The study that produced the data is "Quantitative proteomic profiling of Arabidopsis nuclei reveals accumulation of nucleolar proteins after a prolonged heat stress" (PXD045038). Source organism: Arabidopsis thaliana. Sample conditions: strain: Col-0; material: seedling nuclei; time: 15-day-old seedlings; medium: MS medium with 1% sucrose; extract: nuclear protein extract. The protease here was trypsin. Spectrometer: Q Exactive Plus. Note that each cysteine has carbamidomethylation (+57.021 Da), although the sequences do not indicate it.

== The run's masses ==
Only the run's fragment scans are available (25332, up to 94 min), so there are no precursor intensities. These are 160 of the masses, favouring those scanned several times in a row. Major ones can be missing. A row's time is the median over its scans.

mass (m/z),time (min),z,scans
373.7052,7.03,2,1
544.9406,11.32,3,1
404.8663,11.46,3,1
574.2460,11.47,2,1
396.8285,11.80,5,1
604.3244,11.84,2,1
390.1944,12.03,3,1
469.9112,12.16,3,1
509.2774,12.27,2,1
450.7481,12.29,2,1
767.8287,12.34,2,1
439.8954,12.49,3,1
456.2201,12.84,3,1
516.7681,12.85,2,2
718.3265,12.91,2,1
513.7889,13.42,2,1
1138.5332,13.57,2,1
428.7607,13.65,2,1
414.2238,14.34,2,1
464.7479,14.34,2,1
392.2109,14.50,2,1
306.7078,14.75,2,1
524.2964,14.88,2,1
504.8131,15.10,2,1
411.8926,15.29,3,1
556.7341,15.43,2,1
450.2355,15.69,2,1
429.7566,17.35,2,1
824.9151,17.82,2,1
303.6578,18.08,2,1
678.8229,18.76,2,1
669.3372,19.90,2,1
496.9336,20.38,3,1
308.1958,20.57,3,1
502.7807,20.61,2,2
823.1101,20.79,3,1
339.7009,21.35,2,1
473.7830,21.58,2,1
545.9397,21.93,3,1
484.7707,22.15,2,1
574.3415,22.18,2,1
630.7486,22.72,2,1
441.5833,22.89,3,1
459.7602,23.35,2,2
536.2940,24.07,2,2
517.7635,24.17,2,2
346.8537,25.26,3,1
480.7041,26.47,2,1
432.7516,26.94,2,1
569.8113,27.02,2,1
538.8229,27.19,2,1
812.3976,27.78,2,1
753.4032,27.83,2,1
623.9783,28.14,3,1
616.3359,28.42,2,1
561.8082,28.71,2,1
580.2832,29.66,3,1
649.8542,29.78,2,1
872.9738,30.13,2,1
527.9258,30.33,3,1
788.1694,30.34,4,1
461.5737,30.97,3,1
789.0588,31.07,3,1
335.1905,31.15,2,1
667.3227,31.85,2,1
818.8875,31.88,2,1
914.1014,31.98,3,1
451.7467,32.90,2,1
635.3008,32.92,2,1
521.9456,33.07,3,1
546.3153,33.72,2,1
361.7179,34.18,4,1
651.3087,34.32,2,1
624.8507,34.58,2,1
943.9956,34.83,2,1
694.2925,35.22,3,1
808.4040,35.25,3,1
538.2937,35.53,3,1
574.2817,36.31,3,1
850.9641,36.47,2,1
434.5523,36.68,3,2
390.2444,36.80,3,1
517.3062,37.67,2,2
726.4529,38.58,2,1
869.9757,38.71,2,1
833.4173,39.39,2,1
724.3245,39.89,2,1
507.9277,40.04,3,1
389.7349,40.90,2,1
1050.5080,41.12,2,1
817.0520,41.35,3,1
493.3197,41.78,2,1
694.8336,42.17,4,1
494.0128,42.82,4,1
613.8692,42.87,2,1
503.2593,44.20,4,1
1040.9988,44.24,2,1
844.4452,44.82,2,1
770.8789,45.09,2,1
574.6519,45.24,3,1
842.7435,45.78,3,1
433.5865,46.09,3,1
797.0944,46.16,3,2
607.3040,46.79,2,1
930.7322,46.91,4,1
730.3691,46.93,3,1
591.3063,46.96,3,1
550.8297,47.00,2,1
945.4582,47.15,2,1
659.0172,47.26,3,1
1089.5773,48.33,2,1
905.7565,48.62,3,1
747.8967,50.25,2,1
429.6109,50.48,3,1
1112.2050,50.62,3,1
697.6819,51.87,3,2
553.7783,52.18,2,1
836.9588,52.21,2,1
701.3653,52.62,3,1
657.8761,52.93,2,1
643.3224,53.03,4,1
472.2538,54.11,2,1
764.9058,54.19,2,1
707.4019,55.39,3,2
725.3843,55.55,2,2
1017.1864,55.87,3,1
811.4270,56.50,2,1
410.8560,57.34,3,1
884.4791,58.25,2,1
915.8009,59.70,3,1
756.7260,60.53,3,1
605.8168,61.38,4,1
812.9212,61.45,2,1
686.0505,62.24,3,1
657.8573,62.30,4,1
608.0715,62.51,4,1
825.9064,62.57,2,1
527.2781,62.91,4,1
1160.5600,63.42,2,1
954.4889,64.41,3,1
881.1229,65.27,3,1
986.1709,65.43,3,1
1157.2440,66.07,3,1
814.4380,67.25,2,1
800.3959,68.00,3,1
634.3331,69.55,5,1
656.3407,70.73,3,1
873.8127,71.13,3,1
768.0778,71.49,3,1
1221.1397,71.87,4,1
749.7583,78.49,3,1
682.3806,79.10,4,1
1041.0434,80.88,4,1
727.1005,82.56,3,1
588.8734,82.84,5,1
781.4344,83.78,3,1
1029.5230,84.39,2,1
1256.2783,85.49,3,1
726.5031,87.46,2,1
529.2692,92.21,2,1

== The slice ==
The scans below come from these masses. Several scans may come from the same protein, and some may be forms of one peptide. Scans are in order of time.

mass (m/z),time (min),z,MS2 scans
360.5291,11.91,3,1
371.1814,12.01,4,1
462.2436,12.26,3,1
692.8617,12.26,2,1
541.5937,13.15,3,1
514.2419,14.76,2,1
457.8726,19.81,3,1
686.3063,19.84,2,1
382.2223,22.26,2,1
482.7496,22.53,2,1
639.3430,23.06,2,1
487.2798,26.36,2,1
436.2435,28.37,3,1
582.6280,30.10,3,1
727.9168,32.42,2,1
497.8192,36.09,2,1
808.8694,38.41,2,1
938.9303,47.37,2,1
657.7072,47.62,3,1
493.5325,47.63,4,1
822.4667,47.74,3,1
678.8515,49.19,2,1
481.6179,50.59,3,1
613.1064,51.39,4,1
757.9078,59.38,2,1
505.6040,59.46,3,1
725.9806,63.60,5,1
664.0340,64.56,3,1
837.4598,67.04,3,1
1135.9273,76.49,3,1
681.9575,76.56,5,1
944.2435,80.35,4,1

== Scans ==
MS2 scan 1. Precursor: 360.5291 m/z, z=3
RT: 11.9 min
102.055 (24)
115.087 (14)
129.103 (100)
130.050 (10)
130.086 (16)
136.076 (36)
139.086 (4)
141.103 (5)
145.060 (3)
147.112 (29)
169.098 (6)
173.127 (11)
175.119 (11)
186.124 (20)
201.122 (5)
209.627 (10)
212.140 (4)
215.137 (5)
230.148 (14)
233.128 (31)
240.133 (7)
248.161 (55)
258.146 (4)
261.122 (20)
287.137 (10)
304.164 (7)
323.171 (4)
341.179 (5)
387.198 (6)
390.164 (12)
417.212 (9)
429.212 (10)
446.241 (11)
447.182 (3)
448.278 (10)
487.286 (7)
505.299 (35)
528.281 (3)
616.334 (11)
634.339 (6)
Candidate sequences:
1. GKPYEGSITK	high, 99%
Protein: Aminomethyltransferase, mitochondrial (GDCST, O65396)
Peak assignments: 102.055 [imm(E)]; 129.103 [y1-H2O]; 130.086 [y1-NH3]; 136.076 [imm(Y)]; 145.060 [GS internal]; 147.112 [y1]; 169.098 [b2-NH3]; 173.127 [SI-CO internal]; 186.124 [b2]; 201.122 [SI internal]; 215.137 [IT internal]; 230.148 [y2-H2O]; 233.128 [PY-CO internal]; 240.133 [GSI-H2O internal]; 248.161 [y2]; 258.146 [GSI internal]; 261.122 [PY internal]; 390.164 [PYE internal]; 429.212 [b4-NH3]; 446.241 [b4]; 448.278 [y4]; 487.286 [y5-H2O]; 505.299 [y5]; 616.334 [y6-H2O]; 634.339 [y6]

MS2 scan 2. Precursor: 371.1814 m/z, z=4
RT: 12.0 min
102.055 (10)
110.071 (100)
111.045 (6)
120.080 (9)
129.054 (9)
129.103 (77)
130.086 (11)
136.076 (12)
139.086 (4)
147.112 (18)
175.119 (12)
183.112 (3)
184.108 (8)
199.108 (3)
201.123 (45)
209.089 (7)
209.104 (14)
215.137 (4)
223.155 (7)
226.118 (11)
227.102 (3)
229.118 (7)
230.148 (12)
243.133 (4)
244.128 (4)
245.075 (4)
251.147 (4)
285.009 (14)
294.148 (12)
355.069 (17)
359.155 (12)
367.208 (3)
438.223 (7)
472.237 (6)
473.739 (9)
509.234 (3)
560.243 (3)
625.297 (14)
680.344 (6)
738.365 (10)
Candidate sequences:
1. DKDLAHIEEHM[Oxidation]K	high, 99%
Protein: Aminomethyltransferase, mitochondrial (GDCST, O65396)
Peak assignments: 102.055 [imm(E)]; 110.071 [imm(H)]; 129.103 [y1-H2O]; 130.086 [y1-NH3]; 147.112 [y1]; 226.118 [b2-H2O]; 227.102 [b2-NH3]; 230.148 [y2-CH4SO]; 244.128 [b2]; 294.148 [y2]; 359.155 [b3]; 367.208 [y3-CH4SO]; 472.237 [b4]; 509.234 [HIEE internal]; 560.243 [y4]; 680.344 [b6]

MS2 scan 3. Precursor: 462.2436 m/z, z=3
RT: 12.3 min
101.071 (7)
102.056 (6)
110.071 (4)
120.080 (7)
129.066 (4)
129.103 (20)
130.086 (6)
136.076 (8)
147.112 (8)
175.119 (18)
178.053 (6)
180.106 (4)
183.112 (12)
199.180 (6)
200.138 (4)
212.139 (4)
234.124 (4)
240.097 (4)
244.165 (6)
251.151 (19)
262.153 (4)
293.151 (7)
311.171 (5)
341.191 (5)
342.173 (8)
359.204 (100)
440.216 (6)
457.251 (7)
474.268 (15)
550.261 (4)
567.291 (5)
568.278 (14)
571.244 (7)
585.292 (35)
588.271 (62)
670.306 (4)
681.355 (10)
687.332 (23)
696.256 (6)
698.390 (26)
Candidate sequences:
1. KAEQQLVNDPSR	high, 99%
Protein: Aspartate aminotransferase, cytoplasmic isozyme 1 (ASP2, P46645)
Peak assignments: 101.071 [imm(Q)]; 102.056 [imm(E)]; 175.119 [y1]; 180.106 [y3^2]; 183.112 [b2-NH3]; 200.138 [b2]; 262.153 [y2]; 293.151 [b5^2]; 311.171 [b3-H2O]; 341.191 [y3-H2O]; 342.173 [y3-NH3]; 359.204 [y3]; 440.216 [b4-NH3]; 567.291 [b5-H2O]; 568.278 [b5-NH3]; 571.244 [y5-NH3]; 585.292 [b5]; 588.271 [y5]; 670.306 [y6-NH3]; 681.355 [b6-NH3]; 687.332 [y6]; 698.390 [b6]

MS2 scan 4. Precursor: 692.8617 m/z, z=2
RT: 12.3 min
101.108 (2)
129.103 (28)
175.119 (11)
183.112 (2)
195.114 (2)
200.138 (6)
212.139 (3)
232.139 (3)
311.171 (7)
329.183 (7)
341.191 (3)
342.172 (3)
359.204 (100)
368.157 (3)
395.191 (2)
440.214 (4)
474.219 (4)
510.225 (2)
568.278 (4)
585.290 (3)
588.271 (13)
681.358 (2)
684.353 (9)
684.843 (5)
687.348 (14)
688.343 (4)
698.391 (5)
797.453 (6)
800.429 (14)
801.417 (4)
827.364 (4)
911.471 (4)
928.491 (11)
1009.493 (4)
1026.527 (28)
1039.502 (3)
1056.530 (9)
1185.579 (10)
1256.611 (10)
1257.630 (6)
The same neutral mass as scan 3, at another charge and at about the same time. Recurring here: that scan's b2, b5, b6, y1, y3, y5 and y6.
Candidate sequences:
1. KAEQQLVNDPSR	high, 99%
Protein: Aspartate aminotransferase, cytoplasmic isozyme 1 (ASP2, P46645)
Peak assignments: 101.108 [a1]; 175.119 [y1]; 183.112 [b2-NH3]; 200.138 [b2]; 311.171 [b3-H2O]; 329.183 [b3]; 341.191 [y3-H2O]; 342.172 [y3-NH3]; 359.204 [y3]; 440.214 [b4-NH3]; 568.278 [b5-NH3]; 585.290 [b5]; 588.271 [y5]; 681.358 [b6-NH3]; 684.353 [parent-NH3^2]; 687.348 [y6]; 698.391 [b6]; 797.453 [b7]; 800.429 [y7]; 911.471 [y8-NH3]; 928.491 [y8]; 1009.493 [b9-NH3]; 1026.527 [b9]; 1039.502 [y9-NH3]; 1056.530 [y9]; 1185.579 [y10]; 1256.611 [y11]

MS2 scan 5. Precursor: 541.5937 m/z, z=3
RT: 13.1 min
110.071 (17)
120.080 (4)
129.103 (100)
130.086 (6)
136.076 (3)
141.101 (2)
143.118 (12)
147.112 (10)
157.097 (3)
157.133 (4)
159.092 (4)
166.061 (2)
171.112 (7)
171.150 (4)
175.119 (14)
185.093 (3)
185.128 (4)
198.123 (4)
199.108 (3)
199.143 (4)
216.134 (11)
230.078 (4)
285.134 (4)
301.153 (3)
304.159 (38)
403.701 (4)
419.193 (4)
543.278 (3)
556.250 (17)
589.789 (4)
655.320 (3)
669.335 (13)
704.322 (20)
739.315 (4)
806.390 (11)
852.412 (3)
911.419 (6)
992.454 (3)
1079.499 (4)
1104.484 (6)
Candidate sequences:
1. SKGGDVSWHIHDER	high, 98%
Protein: Aminomethyltransferase, mitochondrial (GDCST, O65396)
Peak assignments: 110.071 [imm(H)]; 159.092 [imm(W)]; 175.119 [y1]; 198.123 [b2-H2O]; 199.108 [b2-NH3]; 216.134 [b2]; 230.078 [GGD internal]; 304.159 [y2]; 403.701 [y6^2]; 419.193 [y3]; 556.250 [y4]; 589.789 [y9^2]; 669.335 [y5]; 704.322 [y12^2]; 806.390 [y6]; 992.454 [y7]; 1079.499 [y8]

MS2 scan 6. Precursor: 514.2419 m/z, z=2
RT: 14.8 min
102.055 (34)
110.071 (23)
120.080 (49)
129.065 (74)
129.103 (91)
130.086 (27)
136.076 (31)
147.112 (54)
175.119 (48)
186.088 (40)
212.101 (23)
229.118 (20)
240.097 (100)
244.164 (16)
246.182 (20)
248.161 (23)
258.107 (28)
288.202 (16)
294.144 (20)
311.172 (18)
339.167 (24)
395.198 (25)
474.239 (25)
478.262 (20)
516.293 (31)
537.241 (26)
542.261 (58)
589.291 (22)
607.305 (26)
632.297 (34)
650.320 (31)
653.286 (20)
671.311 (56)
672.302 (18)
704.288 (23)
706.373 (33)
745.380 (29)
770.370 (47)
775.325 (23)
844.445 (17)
Candidate sequences:
1. EQVEFM[Oxidation]TK	high, 99%
Protein: Aspartate aminotransferase, cytoplasmic isozyme 1 (ASP2, P46645)
Peak assignments: 102.055 [a1]; 120.080 [imm(F)]; 129.103 [y1-H2O]; 130.086 [y1-NH3]; 147.112 [y1]; 229.118 [VE internal]; 240.097 [b2-H2O]; 248.161 [y2]; 258.107 [b2]; 339.167 [b3-H2O]; 395.198 [y3]; 478.262 [y4-CH4SO]; 542.261 [y4]; 607.305 [y5-CH4SO]; 653.286 [y5-H2O]; 671.311 [y5]; 706.373 [y6-CH4SO]; 770.370 [y6]

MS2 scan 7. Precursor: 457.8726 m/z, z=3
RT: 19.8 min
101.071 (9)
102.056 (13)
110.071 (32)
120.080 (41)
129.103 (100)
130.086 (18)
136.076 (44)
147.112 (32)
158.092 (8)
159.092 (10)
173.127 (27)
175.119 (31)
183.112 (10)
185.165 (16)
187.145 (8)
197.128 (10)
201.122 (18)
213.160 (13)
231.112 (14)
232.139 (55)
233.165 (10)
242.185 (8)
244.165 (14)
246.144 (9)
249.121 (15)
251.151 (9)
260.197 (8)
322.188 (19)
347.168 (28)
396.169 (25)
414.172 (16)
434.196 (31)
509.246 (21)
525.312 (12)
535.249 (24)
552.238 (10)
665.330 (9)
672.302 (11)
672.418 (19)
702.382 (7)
Candidate sequences:
1. EFHIYM[Oxidation]TSDGR	high, 99%
Protein: Aspartate aminotransferase, cytoplasmic isozyme 1 (ASP2, P46645)
Peak assignments: 102.056 [a1]; 110.071 [imm(H)]; 120.080 [imm(F)]; 136.076 [imm(Y)]; 158.092 [y1-NH3]; 175.119 [y1]; 232.139 [y2]; 249.121 [a2]; 251.151 [HI internal]; 347.168 [y3]; 396.169 [b3-H2O]; 414.172 [b3]; 434.196 [y4]; 509.246 [b4-H2O]; 535.249 [y5]; 672.302 [b5-H2O]

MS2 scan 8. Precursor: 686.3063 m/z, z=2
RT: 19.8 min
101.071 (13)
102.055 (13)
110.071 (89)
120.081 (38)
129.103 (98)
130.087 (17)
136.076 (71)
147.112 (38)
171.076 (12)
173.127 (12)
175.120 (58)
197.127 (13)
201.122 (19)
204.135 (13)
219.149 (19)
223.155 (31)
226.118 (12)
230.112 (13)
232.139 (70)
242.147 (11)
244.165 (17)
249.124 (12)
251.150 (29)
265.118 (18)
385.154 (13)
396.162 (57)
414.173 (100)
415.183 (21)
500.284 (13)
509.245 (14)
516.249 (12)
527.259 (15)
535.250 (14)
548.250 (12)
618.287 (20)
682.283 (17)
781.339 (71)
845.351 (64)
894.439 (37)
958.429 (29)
Same neutral mass as scan 7, in a different charge state and at about the same time. The peaks in common include scan 7's b3, y1, y2 and y5.
Candidate sequences:
1. EFHIYM[Oxidation]TSDGR	high, 99%
Protein: Aspartate aminotransferase, cytoplasmic isozyme 1 (ASP2, P46645)
Peak assignments: 102.055 [a1]; 110.071 [imm(H)]; 120.081 [imm(F)]; 136.076 [imm(Y)]; 175.120 [y1]; 223.155 [HI-CO internal]; 232.139 [y2]; 249.124 [a2]; 251.150 [HI internal]; 396.162 [b3-H2O]; 414.173 [b3]; 509.245 [b4-H2O]; 516.249 [y9-CH4SO^2]; 527.259 [b4]; 535.250 [y5]; 548.250 [y9^2]; 618.287 [y6-CH4SO]; 682.283 [y6]; 845.351 [y7]; 958.429 [y8]

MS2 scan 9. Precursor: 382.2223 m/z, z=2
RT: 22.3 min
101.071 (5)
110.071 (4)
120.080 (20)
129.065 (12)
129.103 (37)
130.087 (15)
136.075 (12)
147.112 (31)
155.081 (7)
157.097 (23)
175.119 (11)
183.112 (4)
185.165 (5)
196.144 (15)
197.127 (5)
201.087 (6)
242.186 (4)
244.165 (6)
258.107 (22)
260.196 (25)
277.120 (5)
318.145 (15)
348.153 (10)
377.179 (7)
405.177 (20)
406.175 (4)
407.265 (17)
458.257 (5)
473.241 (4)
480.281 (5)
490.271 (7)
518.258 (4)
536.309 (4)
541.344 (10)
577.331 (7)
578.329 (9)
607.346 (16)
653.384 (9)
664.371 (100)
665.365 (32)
Candidate sequences:
1. VGAEFLK	high, 99%
Protein: Aspartate aminotransferase, cytoplasmic isozyme 1 (ASP2, P46645)
Peak assignments: 101.071 [GA-CO internal]; 120.080 [imm(F)]; 129.065 [GA internal]; 129.103 [a2]; 130.087 [y1-NH3]; 147.112 [y1]; 157.097 [b2]; 201.087 [AE internal]; 242.186 [y2-H2O]; 258.107 [GAE internal]; 260.196 [y2]; 277.120 [EF internal]; 348.153 [AEF internal]; 405.177 [GAEF internal]; 407.265 [y3]; 536.309 [y4]; 607.346 [y5]; 664.371 [y6]

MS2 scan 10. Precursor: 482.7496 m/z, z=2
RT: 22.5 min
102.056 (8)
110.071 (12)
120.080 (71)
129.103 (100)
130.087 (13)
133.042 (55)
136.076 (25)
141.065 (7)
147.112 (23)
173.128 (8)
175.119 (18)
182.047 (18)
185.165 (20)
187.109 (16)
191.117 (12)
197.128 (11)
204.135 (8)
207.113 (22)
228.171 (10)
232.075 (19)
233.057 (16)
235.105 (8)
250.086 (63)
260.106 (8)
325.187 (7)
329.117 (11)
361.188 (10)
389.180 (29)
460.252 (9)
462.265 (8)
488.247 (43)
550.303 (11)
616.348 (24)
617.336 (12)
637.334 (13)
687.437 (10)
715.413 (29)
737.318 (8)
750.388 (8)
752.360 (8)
Candidate sequences:
1. KVPSGFVCA	fairly high, 90%
Protein: At4g12520 (At4g12510, Q9S7U3)
Peak assignments: 120.080 [imm(F)]; 133.042 [imm(C(cam))]; 228.171 [b2]; 232.075 [y2-H2O]; 250.086 [y2]; 389.180 [PSGF internal]; 488.247 [PSGFV internal]; 616.348 [b6]; 715.413 [b7]

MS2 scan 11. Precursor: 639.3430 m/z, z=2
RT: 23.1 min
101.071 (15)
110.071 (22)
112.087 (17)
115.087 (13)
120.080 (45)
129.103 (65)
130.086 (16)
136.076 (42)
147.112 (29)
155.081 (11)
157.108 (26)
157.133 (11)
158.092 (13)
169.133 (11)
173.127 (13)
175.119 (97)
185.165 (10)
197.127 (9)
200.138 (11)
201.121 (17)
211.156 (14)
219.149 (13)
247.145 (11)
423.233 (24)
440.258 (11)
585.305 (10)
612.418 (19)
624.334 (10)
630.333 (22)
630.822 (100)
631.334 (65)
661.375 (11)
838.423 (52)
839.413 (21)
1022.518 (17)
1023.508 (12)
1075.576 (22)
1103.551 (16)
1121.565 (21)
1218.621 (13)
Candidate sequences:
1. RVGFFSSGPPAR	fairly high, 90%
Protein: Aminomethyltransferase, mitochondrial (GDCST, O65396)
Peak assignments: 112.087 [imm(R-NH3)]; 120.080 [imm(F)]; 155.081 [GP internal]; 157.108 [y1-H2O]; 158.092 [y1-NH3]; 175.119 [y1]; 423.233 [y4-NH3]; 440.258 [y4]; 630.333 [parent-H2O^2]; 630.822 [parent-NH3^2]; 838.423 [b8]; 1022.518 [y10]; 1103.551 [b11]; 1121.565 [y11]

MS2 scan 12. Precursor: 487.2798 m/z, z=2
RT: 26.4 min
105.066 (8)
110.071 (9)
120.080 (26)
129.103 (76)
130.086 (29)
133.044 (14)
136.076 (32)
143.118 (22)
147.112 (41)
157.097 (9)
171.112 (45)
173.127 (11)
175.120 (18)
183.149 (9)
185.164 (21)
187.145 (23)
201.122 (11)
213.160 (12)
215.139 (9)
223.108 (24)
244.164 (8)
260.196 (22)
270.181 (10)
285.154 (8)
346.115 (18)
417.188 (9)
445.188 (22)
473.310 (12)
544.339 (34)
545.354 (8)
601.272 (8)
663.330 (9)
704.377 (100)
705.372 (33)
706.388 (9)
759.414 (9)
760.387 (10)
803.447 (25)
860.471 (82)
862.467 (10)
Candidate sequences:
1. LGVCANVLK	high, 99%
Protein: At4g12520 (At4g12510, Q9S7U3)
Peak assignments: 129.103 [y1-H2O]; 130.086 [y1-NH3]; 133.044 [imm(C(cam))]; 143.118 [a2]; 147.112 [y1]; 157.097 [GV internal]; 171.112 [b2]; 185.164 [VL-CO internal]; 213.160 [VL internal]; 260.196 [y2]; 270.181 [b3]; 285.154 [ANV internal]; 346.115 [CAN internal]; 445.188 [VCAN internal]; 473.310 [y4]; 544.339 [y5]; 704.377 [y6]; 803.447 [y7]; 860.471 [y8]

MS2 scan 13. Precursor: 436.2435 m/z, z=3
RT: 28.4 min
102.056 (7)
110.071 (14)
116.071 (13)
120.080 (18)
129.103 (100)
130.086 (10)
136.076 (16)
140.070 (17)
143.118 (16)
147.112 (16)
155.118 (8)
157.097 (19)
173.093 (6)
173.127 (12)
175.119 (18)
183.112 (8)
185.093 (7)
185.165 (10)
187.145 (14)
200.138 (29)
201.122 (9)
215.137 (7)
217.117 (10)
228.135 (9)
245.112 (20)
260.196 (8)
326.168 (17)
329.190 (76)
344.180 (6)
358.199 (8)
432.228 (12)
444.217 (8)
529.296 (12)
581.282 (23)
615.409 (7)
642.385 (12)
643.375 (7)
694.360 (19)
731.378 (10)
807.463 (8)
Candidate sequences:
1. GLVTEIIHDPGR	high, 98%
Protein: Large ribosomal subunit protein uL2y (RPL8B, Q4PSL7)
Peak assignments: 102.056 [imm(E)]; 110.071 [imm(H)]; 143.118 [a2]; 175.119 [y1]; 326.168 [TEI-H2O internal]; 329.190 [y3]; 344.180 [TEI internal]; 444.217 [y4]; 529.296 [b10-H2O^2]; 581.282 [y5]; 694.360 [y6]; 807.463 [y7]

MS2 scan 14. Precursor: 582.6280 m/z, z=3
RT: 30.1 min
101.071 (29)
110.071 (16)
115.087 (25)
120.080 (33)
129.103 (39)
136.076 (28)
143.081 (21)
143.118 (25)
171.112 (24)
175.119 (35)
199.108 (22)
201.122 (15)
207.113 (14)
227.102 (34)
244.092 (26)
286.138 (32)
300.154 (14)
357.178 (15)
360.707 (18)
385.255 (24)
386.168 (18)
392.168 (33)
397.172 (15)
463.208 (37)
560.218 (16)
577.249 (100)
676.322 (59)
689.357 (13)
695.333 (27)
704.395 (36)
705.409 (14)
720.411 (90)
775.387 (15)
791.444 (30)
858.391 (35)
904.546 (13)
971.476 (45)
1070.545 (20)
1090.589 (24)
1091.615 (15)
Candidate sequences:
1. VTDEHIYLVVNAGCR	high, 99%
Protein: Aminomethyltransferase, mitochondrial (GDCST, O65396)
Peak assignments: 110.071 [imm(H)]; 136.076 [imm(Y)]; 175.119 [y1]; 201.122 [b2]; 392.168 [y3]; 463.208 [y4]; 560.218 [y5-NH3]; 577.249 [y5]; 676.322 [y6]; 695.333 [b6]; 775.387 [y7]; 858.391 [b7]; 971.476 [b8]; 1070.545 [b9]
Probably co-isolated: AAQDVAVADLAPTHPIR, 3+, precursor 582.32. Ions: 143.081 [b2]; 385.255 [y3]; 386.168 [b4]; 720.411 [y6]; 791.444 [y7]

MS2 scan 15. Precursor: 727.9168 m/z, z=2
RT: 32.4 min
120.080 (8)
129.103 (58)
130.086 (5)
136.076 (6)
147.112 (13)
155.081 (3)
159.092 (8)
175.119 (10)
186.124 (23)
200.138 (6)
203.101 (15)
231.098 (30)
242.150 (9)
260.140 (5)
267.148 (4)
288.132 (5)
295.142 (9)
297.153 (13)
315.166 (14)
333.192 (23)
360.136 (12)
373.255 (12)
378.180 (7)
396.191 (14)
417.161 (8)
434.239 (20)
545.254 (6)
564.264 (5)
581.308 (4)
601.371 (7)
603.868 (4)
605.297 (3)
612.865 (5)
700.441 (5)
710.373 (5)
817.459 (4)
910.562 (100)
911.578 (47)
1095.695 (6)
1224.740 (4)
Candidate sequences:
1. TEEGKPLVLDVVR	high, 99%
Protein: Aspartate aminotransferase, cytoplasmic isozyme 1 (ASP2, P46645) (or a close relative)
Peak assignments: 175.119 [y1]; 186.124 [GK internal]; 203.101 [a2]; 231.098 [b2]; 297.153 [EGK-H2O internal]; 315.166 [EGK internal]; 360.136 [b3]; 373.255 [y3]; 417.161 [b4]; 545.254 [b5]; 601.371 [y5]; 603.868 [y11-H2O^2]; 612.865 [y11^2]; 700.441 [y6]; 910.562 [y8]; 1095.695 [y10]; 1224.740 [y11]

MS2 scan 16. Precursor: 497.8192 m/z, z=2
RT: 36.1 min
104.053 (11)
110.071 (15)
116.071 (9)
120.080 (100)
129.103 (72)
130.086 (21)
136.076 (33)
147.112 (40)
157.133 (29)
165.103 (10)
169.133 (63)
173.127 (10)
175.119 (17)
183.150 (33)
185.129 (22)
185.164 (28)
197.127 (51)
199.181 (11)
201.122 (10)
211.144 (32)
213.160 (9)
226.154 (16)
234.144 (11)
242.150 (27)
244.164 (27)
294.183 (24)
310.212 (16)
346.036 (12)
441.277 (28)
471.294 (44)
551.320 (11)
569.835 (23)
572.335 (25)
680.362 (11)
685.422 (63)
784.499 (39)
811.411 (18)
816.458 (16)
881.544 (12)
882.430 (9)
Candidate sequences:
1. LPVLTPNLK	high, 99%
Protein: Hydroxymethylglutaryl-CoA lyase, mitochondrial (HMGCL, O81027)
Peak assignments: 129.103 [y1-H2O]; 130.086 [y1-NH3]; 147.112 [y1]; 183.150 [a2]; 211.144 [b2]; 310.212 [b3]; 441.277 [y8^2]; 471.294 [y4]; 572.335 [y5]; 685.422 [y6]; 784.499 [y7]; 881.544 [y8]

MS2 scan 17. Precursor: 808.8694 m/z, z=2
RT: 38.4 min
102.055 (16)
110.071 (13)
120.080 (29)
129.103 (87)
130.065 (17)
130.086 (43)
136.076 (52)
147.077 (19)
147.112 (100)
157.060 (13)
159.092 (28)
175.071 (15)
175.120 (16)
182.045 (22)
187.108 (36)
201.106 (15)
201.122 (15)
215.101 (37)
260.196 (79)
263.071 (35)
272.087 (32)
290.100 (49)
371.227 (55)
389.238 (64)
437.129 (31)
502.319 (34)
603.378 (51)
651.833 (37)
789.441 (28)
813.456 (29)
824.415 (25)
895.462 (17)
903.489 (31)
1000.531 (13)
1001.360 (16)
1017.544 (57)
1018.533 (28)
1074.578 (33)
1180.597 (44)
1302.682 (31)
Candidate sequences:
1. SSDM[Oxidation]YNNWTIELK	high, 99%
Protein: Aspartate aminotransferase, cytoplasmic isozyme 1 (ASP2, P46645)
Peak assignments: 102.055 [imm(E)]; 129.103 [y1-H2O]; 130.086 [y1-NH3]; 136.076 [imm(Y)]; 147.077 [a2]; 147.112 [y1]; 157.060 [b2-H2O]; 159.092 [imm(W)]; 175.071 [b2]; 260.196 [y2]; 263.071 [DM[Oxidation] internal]; 272.087 [b3-H2O]; 290.100 [b3]; 371.227 [y3-H2O]; 389.238 [y3]; 437.129 [b4]; 502.319 [y4]; 603.378 [y5]; 789.441 [y6]; 903.489 [y7]; 1017.544 [y8]; 1180.597 [y9]

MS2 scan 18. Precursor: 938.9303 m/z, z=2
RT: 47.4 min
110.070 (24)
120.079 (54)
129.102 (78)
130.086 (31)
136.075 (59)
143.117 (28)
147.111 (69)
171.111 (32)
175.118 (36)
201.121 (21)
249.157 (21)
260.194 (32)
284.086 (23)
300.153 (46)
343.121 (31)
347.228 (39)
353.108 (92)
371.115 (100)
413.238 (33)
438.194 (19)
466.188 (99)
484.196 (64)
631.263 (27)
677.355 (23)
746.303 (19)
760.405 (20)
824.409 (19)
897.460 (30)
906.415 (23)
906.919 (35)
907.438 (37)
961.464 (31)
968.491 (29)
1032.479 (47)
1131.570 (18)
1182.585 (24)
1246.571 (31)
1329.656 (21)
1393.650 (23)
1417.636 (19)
Candidate sequences:
1. EN[Ammonia-loss]GSLFDVAHM[Oxidation]CGLSLK	medium, 65%
Protein: Aminomethyltransferase, mitochondrial (GDCST, O65396), if the peptide is right
Peak assignments: 110.070 [imm(H)]; 120.079 [imm(F)]; 129.102 [y1-H2O]; 130.086 [y1-NH3]; 143.117 [VA-CO internal]; 147.111 [y1]; 171.111 [VA internal]; 201.121 [SL internal]; 260.194 [y2]; 284.086 [b3]; 343.121 [a4]; 347.228 [y3]; 353.108 [b4-H2O]; 371.115 [b4]; 466.188 [b5-H2O]; 484.196 [b5]; 631.263 [b6]; 677.355 [y6]; 746.303 [b7]; 824.409 [y7]; 906.919 [parent-CH4SO^2]; 961.464 [y8]; 968.491 [y9-CH4SO]; 1032.479 [y9]; 1131.570 [y10]; 1182.585 [y11-CH4SO]; 1246.571 [y11]; 1329.656 [y12-CH4SO]; 1393.650 [y12]

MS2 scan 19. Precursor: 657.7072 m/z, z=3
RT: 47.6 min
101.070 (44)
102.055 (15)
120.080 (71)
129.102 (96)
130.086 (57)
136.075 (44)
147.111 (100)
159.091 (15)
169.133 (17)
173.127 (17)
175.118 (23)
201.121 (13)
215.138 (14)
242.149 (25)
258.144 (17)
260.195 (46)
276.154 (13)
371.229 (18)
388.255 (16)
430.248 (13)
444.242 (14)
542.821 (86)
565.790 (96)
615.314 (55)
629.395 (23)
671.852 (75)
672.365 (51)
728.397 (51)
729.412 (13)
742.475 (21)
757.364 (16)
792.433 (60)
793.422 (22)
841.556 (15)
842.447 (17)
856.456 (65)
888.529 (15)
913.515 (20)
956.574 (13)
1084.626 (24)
Candidate sequences:
1. RRAEGGFLGADVILQQLK	high, 99%
Protein: Aminomethyltransferase, mitochondrial (GDCST, O65396)
Peak assignments: 101.070 [imm(Q)]; 102.055 [imm(E)]; 120.080 [imm(F)]; 129.102 [y1-H2O]; 130.086 [y1-NH3]; 147.111 [y1]; 242.149 [LQ internal]; 260.195 [y2]; 371.229 [y3-NH3]; 388.255 [y3]; 444.242 [b8^2]; 542.821 [y10^2]; 565.790 [b11^2]; 615.314 [b12^2]; 629.395 [y5]; 671.852 [b13^2]; 728.397 [b14^2]; 742.475 [y6]; 757.364 [b7-NH3]; 792.433 [b15^2]; 841.556 [y7]; 856.456 [b16^2]; 956.574 [y8]; 1084.626 [y10]

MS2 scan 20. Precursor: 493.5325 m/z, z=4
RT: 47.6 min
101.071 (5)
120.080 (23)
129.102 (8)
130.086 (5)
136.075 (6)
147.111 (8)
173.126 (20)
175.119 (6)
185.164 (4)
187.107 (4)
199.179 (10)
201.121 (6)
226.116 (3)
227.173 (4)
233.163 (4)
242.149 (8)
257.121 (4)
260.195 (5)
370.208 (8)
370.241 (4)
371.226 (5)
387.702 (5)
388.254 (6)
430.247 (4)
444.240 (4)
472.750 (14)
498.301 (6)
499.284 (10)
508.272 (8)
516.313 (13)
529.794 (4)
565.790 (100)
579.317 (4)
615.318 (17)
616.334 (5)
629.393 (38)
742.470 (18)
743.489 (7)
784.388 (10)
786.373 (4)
The same neutral mass as scan 19, in a different charge state and at about the same time. Shared peaks include that scan's b8^2, b11^2, b12^2, y1, y2, y3, y5 and y6.
Candidate sequences:
1. RRAEGGFLGADVILQQLK	high, 99%
Protein: Aminomethyltransferase, mitochondrial (GDCST, O65396)
Peak assignments: 101.071 [imm(Q)]; 120.080 [imm(F)]; 129.102 [y1-H2O]; 130.086 [y1-NH3]; 147.111 [y1]; 199.179 [IL-CO internal]; 227.173 [IL internal]; 242.149 [LQ internal]; 257.121 [QQ internal]; 260.195 [y2]; 370.208 [LQQ internal]; 370.241 [y3-H2O]; 371.226 [y3-NH3]; 387.702 [b7^2]; 388.254 [y3]; 444.240 [b8^2]; 472.750 [b9^2]; 498.301 [y4-H2O]; 499.284 [y4-NH3]; 508.272 [b10^2]; 516.313 [y4]; 565.790 [b11^2]; 615.318 [b12^2]; 629.393 [y5]; 742.470 [y6]

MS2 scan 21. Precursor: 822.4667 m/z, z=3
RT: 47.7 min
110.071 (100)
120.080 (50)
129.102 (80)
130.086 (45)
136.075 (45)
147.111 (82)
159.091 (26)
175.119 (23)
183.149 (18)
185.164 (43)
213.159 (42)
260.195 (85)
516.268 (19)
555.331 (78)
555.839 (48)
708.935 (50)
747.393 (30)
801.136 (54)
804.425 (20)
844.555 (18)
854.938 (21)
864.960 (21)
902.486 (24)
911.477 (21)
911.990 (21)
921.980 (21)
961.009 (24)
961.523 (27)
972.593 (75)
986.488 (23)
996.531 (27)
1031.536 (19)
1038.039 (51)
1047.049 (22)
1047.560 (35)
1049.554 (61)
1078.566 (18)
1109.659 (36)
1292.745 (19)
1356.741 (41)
Candidate sequences:
1. LVVRPM[Oxidation]YSSPPIHGASIVATILK	high, 99%
Protein: Aspartate aminotransferase, cytoplasmic isozyme 1 (ASP2, P46645)
Peak assignments: 110.071 [imm(H)]; 129.102 [y1-H2O]; 130.086 [y1-NH3]; 136.075 [imm(Y)]; 147.111 [y1]; 185.164 [a2]; 213.159 [b2]; 260.195 [y2]; 516.268 [b9-H2O^2]; 555.331 [y11^2]; 708.935 [y14^2]; 747.393 [b13^2]; 844.555 [y8]; 854.938 [b16^2]; 902.486 [b17-H2O^2]; 911.477 [b17^2]; 961.009 [b18^2]; 972.593 [y10]; 996.531 [b19^2]; 1031.536 [b9-H2O]; 1038.039 [b20-H2O^2]; 1047.049 [b20^2]; 1049.554 [b9]; 1109.659 [y11]; 1356.741 [b12]

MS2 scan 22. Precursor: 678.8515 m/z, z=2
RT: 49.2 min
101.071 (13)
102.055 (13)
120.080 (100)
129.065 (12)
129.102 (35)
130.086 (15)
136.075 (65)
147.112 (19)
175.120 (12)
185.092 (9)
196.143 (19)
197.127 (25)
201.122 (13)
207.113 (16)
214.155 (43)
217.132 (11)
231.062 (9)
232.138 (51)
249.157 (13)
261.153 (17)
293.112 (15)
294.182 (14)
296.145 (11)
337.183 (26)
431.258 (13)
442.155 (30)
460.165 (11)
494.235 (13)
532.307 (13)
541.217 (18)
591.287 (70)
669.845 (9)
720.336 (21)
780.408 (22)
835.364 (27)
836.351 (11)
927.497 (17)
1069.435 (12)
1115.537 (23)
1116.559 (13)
Candidate sequences:
1. QIGMFTFTGLNK	high, 99%
Protein: Aspartate aminotransferase, cytoplasmic isozyme 1 (ASP2, P46645)
Peak assignments: 101.071 [a1]; 120.080 [imm(F)]; 129.102 [y1-H2O]; 130.086 [y1-NH3]; 147.112 [y1]; 214.155 [a2]; 261.153 [y2]; 431.258 [y4]; 532.307 [y5]; 669.845 [parent-H2O^2]; 780.408 [y7]; 927.497 [y8]; 1115.537 [y10]

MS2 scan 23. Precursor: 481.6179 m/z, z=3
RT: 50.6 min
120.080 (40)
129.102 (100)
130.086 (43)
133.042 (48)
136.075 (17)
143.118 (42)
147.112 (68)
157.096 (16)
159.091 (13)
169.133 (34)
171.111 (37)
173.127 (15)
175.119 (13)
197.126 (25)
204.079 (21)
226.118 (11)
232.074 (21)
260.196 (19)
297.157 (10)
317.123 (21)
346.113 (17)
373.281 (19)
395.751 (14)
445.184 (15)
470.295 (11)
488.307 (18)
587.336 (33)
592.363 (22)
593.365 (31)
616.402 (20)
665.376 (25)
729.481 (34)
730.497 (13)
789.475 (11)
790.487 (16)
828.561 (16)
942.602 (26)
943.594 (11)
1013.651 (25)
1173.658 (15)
Compared with scan 12, the neutral mass is about 469.29 Da heavier. The peaks in common include scan 12's b2, y1 and y2. Moved by the same mass: scan 12's y4 to 942.602 (y8 here), y6 to 1173.658 (y10 here).
Candidate sequences:
1. LGVCANVLKDLLK	high, 99%
Protein: At4g12520 (At4g12510, Q9S7U3)
Peak assignments: 129.102 [y1-H2O]; 130.086 [y1-NH3]; 133.042 [imm(C(cam))]; 143.118 [a2]; 147.112 [y1]; 157.096 [GV internal]; 171.111 [b2]; 204.079 [CA-CO internal]; 232.074 [CA internal]; 260.196 [y2]; 373.281 [y3]; 445.184 [VCAN internal]; 470.295 [y4-H2O]; 488.307 [y4]; 587.336 [y10^2]; 616.402 [y5]; 665.376 [y12^2]; 729.481 [y6]; 828.561 [y7]; 942.602 [y8]; 1013.651 [y9]; 1173.658 [y10]

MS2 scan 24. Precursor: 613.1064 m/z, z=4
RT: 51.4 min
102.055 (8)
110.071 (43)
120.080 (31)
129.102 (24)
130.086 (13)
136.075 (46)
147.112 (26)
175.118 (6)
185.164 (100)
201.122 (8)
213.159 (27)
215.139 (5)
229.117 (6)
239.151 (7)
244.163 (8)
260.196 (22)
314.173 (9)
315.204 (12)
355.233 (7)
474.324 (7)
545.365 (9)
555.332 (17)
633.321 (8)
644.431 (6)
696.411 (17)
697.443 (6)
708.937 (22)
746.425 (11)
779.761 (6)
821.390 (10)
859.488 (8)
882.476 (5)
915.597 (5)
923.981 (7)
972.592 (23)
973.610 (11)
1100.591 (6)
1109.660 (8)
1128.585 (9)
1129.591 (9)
Compared with scan 21, this peptide measures about 15.98 Da lighter. The peaks in common include that scan's b2, y1, y2, y10, y11, y11^2 and y14^2.
Candidate sequences:
1. LVVRPMYSSPPIHGASIVATILK	high, 99%
Protein: Aspartate aminotransferase, cytoplasmic isozyme 1 (ASP2, P46645)
Peak assignments: 110.071 [imm(H)]; 129.102 [y1-H2O]; 130.086 [y1-NH3]; 136.075 [imm(Y)]; 147.112 [y1]; 185.164 [a2]; 201.122 [SI internal]; 213.159 [b2]; 215.139 [TI internal]; 260.196 [y2]; 474.324 [y4]; 545.365 [y5]; 555.332 [y11^2]; 644.431 [y6]; 696.411 [b6]; 708.937 [y14^2]; 746.425 [y21^3]; 859.488 [b7]; 915.597 [y9]; 972.592 [y10]; 1109.660 [y11]

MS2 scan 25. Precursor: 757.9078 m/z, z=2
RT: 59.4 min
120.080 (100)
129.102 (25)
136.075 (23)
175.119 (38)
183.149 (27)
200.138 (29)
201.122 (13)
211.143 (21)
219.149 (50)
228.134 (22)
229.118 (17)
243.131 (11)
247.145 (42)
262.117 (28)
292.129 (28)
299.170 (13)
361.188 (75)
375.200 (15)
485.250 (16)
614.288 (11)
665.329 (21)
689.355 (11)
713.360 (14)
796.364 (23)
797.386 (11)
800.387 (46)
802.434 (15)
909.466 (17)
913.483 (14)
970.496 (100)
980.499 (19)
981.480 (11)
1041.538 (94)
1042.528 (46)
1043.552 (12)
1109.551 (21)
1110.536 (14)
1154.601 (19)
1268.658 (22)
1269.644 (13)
Candidate sequences:
1. VFNLAGLSVEYFR	high, 99%
Protein: Aspartate aminotransferase, cytoplasmic isozyme 1 (ASP2, P46645)
Peak assignments: 120.080 [imm(F)]; 136.075 [imm(Y)]; 175.119 [y1]; 200.138 [NL-CO internal]; 201.122 [LS internal]; 219.149 [a2]; 228.134 [NL internal]; 229.118 [VE internal]; 247.145 [b2]; 262.117 [FN internal]; 299.170 [NLA internal]; 361.188 [b3]; 375.200 [FNL internal]; 485.250 [y3]; 614.288 [y4]; 713.360 [y5]; 800.387 [y6]; 802.434 [b8]; 913.483 [y7]; 970.496 [y8]; 1041.538 [y9]; 1154.601 [y10]; 1268.658 [y11]

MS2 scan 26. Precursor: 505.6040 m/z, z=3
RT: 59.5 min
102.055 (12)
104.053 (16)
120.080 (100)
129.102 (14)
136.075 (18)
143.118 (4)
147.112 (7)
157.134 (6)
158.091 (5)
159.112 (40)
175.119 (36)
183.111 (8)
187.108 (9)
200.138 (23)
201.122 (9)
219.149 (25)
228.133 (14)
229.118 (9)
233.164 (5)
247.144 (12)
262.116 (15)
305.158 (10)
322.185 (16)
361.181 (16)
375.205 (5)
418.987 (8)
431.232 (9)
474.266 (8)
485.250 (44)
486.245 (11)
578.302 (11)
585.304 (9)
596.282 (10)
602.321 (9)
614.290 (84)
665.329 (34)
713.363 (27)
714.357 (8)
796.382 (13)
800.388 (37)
The same neutral mass as scan 25, at another charge and at about the same time. Shared peaks include scan 25's b2, b3, y1, y3, y4, y5 and y6.
Candidate sequences:
1. VFNLAGLSVEYFR	high, 99%
Protein: Aspartate aminotransferase, cytoplasmic isozyme 1 (ASP2, P46645)
Peak assignments: 102.055 [imm(E)]; 120.080 [imm(F)]; 136.075 [imm(Y)]; 158.091 [y1-NH3]; 159.112 [SV-CO internal]; 175.119 [y1]; 183.111 [LS-H2O internal]; 187.108 [SV internal]; 200.138 [NL-CO internal]; 201.122 [LS internal]; 219.149 [a2]; 228.133 [NL internal]; 229.118 [VE internal]; 247.144 [b2]; 262.116 [FN internal]; 305.158 [y2-NH3]; 322.185 [y2]; 361.181 [b3]; 474.266 [b4]; 485.250 [y3]; 585.304 [b6-NH3]; 596.282 [y4-H2O]; 602.321 [b6]; 614.290 [y4]; 713.363 [y5]; 800.388 [y6]

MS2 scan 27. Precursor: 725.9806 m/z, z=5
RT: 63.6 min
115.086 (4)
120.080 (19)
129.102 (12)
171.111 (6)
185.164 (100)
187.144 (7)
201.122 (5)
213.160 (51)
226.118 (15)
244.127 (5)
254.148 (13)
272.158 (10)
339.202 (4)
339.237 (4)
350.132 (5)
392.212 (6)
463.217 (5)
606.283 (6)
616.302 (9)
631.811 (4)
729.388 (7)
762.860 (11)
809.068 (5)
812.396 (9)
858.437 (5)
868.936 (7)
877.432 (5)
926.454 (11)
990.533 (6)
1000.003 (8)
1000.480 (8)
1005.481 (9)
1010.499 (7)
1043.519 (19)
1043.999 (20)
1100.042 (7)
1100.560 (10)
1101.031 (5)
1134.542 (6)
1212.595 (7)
Candidate sequences:
1. LVIGTLSQDKFPQISFDLVFDKEFELSHSGTK	high, 99%
Protein: Histone deacetylase HDT2 (HDT2, Q56WH4)
Peak assignments: 120.080 [imm(F)]; 129.102 [y1-H2O]; 171.111 [IG internal]; 185.164 [a2]; 201.122 [LS internal]; 213.160 [b2]; 226.118 [PQ internal]; 244.127 [DK internal]; 254.148 [IGT-H2O internal]; 272.158 [IGT internal]; 339.202 [PQI internal]; 350.132 [SFD internal]; 392.212 [y4]; 463.217 [ISFD internal]; 616.302 [y6]; 631.811 [y11^2]; 729.388 [y7]; 762.860 [y13^2]; 812.396 [y14^2]; 858.437 [y8]; 868.936 [y15^2]; 926.454 [y16^2]; 1000.003 [y17^2]; 1005.481 [y9]; 1010.499 [y26^3]; 1043.519 [y18^2]; 1100.042 [y19^2]; 1134.542 [y10]; 1212.595 [y21^2]

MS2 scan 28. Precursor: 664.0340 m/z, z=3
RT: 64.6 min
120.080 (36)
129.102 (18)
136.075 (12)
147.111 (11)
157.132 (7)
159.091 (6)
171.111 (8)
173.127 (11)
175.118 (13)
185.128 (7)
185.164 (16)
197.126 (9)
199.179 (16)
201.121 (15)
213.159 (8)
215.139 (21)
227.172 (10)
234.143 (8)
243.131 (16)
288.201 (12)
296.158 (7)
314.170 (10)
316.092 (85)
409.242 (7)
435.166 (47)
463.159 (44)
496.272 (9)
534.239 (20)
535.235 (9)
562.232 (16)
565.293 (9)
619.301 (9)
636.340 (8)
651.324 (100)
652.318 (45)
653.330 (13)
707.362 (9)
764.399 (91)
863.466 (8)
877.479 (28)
Candidate sequences:
1. ELALSLASQTVLGAATMVSK	fairly high, 90%
Protein: Pyrroline-5-carboxylate reductase (PROC1, P54904)
Peak assignments: 129.102 [y1-H2O]; 147.111 [y1]; 215.139 [a2]; 234.143 [y2]; 243.131 [b2]; 296.158 [b3-H2O]; 314.170 [b3]; 409.242 [b4-H2O]; 496.272 [b5-H2O]; 565.293 [y5]; 619.301 [y6-NH3]; 636.340 [y6]; 707.362 [y7]; 764.399 [y8]; 877.479 [y9]

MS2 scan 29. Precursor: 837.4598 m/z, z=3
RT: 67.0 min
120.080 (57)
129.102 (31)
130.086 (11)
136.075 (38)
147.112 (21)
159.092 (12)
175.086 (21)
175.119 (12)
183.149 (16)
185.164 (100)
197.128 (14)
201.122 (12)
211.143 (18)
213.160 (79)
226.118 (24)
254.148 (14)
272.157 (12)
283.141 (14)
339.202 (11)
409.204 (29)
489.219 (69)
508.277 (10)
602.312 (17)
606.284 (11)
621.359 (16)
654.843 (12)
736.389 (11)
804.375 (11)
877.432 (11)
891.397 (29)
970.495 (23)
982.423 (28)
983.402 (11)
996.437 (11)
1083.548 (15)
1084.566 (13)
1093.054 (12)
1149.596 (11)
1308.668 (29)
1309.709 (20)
Candidate sequences:
1. LVIGTLSQDKFPQISFDLVFDK	fairly high, 90%
Protein: Histone deacetylase HDT2 (HDT2, Q56WH4)
Peak assignments: 120.080 [imm(F)]; 129.102 [y1-H2O]; 130.086 [y1-NH3]; 147.112 [y1]; 185.164 [a2]; 201.122 [LS internal]; 213.160 [b2]; 226.118 [PQ internal]; 254.148 [IGT-H2O internal]; 272.157 [IGT internal]; 339.202 [PQI internal]; 409.204 [y3]; 508.277 [y4]; 621.359 [y5]; 654.843 [y11^2]; 736.389 [y6]; 970.495 [y8]; 1084.566 [y19-NH3^2]; 1093.054 [y19^2]; 1149.596 [y20^2]; 1308.668 [y11]

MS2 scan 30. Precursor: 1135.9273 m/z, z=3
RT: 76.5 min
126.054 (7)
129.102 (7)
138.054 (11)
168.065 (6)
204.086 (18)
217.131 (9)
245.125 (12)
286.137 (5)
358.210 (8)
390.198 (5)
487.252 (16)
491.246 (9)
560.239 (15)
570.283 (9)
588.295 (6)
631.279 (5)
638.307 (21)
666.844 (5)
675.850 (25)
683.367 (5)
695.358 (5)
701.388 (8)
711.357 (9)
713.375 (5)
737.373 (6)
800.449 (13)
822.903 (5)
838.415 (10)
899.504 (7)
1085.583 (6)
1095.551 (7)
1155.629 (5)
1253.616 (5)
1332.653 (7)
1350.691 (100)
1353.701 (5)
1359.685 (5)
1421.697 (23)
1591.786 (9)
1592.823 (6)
Candidate sequences:
1. GKDCVPFLETLVVADVAGLAPGTGSLTVFTNEK	fairly high, 90%
Protein: Aminomethyltransferase, mitochondrial (GDCST, O65396)
Peak assignments: 129.102 [y1-H2O]; 217.131 [PF-CO internal]; 245.125 [PF internal]; 286.137 [VAD internal]; 358.210 [PFL internal]; 390.198 [y3]; 487.252 [PFLE internal]; 491.246 [y4]; 560.239 [b5]; 588.295 [PFLET internal]; 638.307 [y5]; 666.844 [y13-H2O^2]; 675.850 [y13^2]; 711.357 [y14^2]; 737.373 [y6]; 822.903 [b15^2]; 838.415 [y7]; 1095.551 [y10]; 1253.616 [y12]; 1332.653 [y13-H2O]; 1350.691 [y13]; 1359.685 [b12]; 1421.697 [y14]; 1591.786 [y16]

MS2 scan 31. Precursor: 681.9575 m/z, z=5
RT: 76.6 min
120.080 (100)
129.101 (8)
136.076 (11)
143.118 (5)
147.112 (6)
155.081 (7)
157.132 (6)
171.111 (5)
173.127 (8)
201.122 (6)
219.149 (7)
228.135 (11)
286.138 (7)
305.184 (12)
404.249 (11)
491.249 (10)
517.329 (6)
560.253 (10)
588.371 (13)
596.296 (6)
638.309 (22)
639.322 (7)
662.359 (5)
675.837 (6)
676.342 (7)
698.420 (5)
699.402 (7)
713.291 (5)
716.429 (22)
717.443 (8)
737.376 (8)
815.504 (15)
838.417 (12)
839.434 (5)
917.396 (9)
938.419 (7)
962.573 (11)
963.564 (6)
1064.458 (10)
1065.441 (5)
The same neutral mass as scan 30, at another charge and at about the same time. Shared peaks include scan 30's y4, y5, y6, y7 and y13^2.
Candidate sequences:
1. GKDCVPFLETLVVADVAGLAPGTGSLTVFTNEK	low, 60%
Protein: Aminomethyltransferase, mitochondrial (GDCST, O65396), if the peptide is right
Peak assignments: 120.080 [imm(F)]; 129.101 [y1-H2O]; 147.112 [y1]; 228.135 [VAG internal]; 286.138 [VAD internal]; 491.249 [y4]; 560.253 [b5]; 638.309 [y5]; 675.837 [y13^2]; 676.342 [y13^2+i]; 737.376 [y6]; 838.417 [y7]

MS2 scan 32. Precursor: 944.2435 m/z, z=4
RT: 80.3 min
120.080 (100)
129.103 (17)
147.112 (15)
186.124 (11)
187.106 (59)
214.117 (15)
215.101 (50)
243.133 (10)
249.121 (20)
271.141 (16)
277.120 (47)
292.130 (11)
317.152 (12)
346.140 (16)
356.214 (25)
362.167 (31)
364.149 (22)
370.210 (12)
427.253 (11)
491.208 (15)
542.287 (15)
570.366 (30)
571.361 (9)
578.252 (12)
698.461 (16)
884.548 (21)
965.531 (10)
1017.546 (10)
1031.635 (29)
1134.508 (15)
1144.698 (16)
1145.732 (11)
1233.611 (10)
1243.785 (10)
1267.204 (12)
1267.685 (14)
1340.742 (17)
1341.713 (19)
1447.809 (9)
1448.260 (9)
Candidate sequences:
1. DVFESFGVNVFSTSEEVVKESDVVIFSVKPQVVK	fairly high, 90%
Protein: Pyrroline-5-carboxylate reductase (PROC1, P54904)
Peak assignments: 120.080 [imm(F)]; 129.103 [y1-H2O]; 147.112 [y1]; 187.106 [a2]; 215.101 [b2]; 271.141 [GVN internal]; 277.120 [FE internal]; 292.130 [SFG internal]; 362.167 [b3]; 370.210 [GVNV internal]; 491.208 [b4]; 570.366 [y5]; 578.252 [b5]; 698.461 [y6]; 884.548 [y8]; 1031.635 [y9]; 1144.698 [y10]; 1243.785 [y11]; 1267.204 [y23^2]; 1340.742 [y24^2]

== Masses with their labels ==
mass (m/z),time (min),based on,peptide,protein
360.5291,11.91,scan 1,GKPYEGSITK,GDCST
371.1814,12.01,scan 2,DKDLAHIEEHM[Oxidation]K,GDCST
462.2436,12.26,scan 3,KAEQQLVNDPSR,ASP2
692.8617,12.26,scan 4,KAEQQLVNDPSR,ASP2
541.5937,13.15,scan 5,SKGGDVSWHIHDER,GDCST
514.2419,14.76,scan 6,EQVEFM[Oxidation]TK,ASP2
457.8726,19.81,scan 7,EFHIYM[Oxidation]TSDGR,ASP2
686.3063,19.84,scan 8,EFHIYM[Oxidation]TSDGR,ASP2
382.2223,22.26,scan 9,VGAEFLK,ASP2
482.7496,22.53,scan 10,KVPSGFVCA,At4g12520 (Q9S7U3)
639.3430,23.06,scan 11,RVGFFSSGPPAR,GDCST
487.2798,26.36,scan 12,LGVCANVLK,At4g12520 (Q9S7U3)
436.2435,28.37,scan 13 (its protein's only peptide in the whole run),GLVTEIIHDPGR,RPL8B (rests on one peptide)
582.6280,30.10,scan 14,VTDEHIYLVVNAGCR,GDCST
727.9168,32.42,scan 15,TEEGKPLVLDVVR,ASP2 (or a close relative)
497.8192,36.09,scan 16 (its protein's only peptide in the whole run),LPVLTPNLK,HMGCL (rests on one peptide)
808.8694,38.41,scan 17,SSDM[Oxidation]YNNWTIELK,ASP2
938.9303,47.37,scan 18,EN[Ammonia-loss]GSLFDVAHM[Oxidation]CGLSLK (uncertain),"GDCST, if the peptide is right"
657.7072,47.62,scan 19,RRAEGGFLGADVILQQLK,GDCST
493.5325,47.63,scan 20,RRAEGGFLGADVILQQLK,GDCST
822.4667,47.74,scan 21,LVVRPM[Oxidation]YSSPPIHGASIVATILK,ASP2
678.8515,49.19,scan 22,QIGMFTFTGLNK,ASP2
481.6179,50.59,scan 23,LGVCANVLKDLLK,At4g12520 (Q9S7U3)
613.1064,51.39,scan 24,LVVRPMYSSPPIHGASIVATILK,ASP2
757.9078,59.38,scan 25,VFNLAGLSVEYFR,ASP2
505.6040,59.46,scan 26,VFNLAGLSVEYFR,ASP2
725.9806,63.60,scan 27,LVIGTLSQDKFPQISFDLVFDKEFELSHSGTK,HDT2
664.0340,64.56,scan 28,ELALSLASQTVLGAATMVSK,PROC1
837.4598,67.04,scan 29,LVIGTLSQDKFPQISFDLVFDK,HDT2
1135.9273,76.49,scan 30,GKDCVPFLETLVVADVAGLAPGTGSLTVFTNEK,GDCST
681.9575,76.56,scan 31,GKDCVPFLETLVVADVAGLAPGTGSLTVFTNEK (uncertain),"GDCST, if the peptide is right"
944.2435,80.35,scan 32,DVFESFGVNVFSTSEEVVKESDVVIFSVKPQVVK,PROC1

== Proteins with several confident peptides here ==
- Scans 1, 2, 5, 11, 14, 19, 20 and 30: 7 peptides of Aminomethyltransferase, mitochondrial (GDCST, O65396). These scans cover residues 94-126, 138-164, 168-181, 301-318, 325-336 and 387-396 of its 408 residues. Scans 18 and 31 may belong here too.
- Scans 3, 4, 6, 7, 8, 9, 15, 17, 21, 22, 24, 25 and 26: 9 peptides of Aspartate aminotransferase, cytoplasmic isozyme 1 (ASP2, P46645). These scans cover residues 41-65, 113-119, 140-152, 282-317 and 349-379 of its 405 residues. 1 of the peptides could also come from a close relative.
- Scans 10, 12 and 23: 3 peptides of At4g12520 (At4g12510, Q9S7U3). These scans cover residues 53-65 and 121-129 of its 129 residues.
- Scans 27 and 29: 2 peptides of Histone deacetylase HDT2 (HDT2, Q56WH4). These scans cover residues 52-83 of its 306 residues.
- Scans 28 and 32: 2 peptides of Pyrroline-5-carboxylate reductase (PROC1, P54904). These scans cover residues 52-85 and 205-224 of its 276 residues.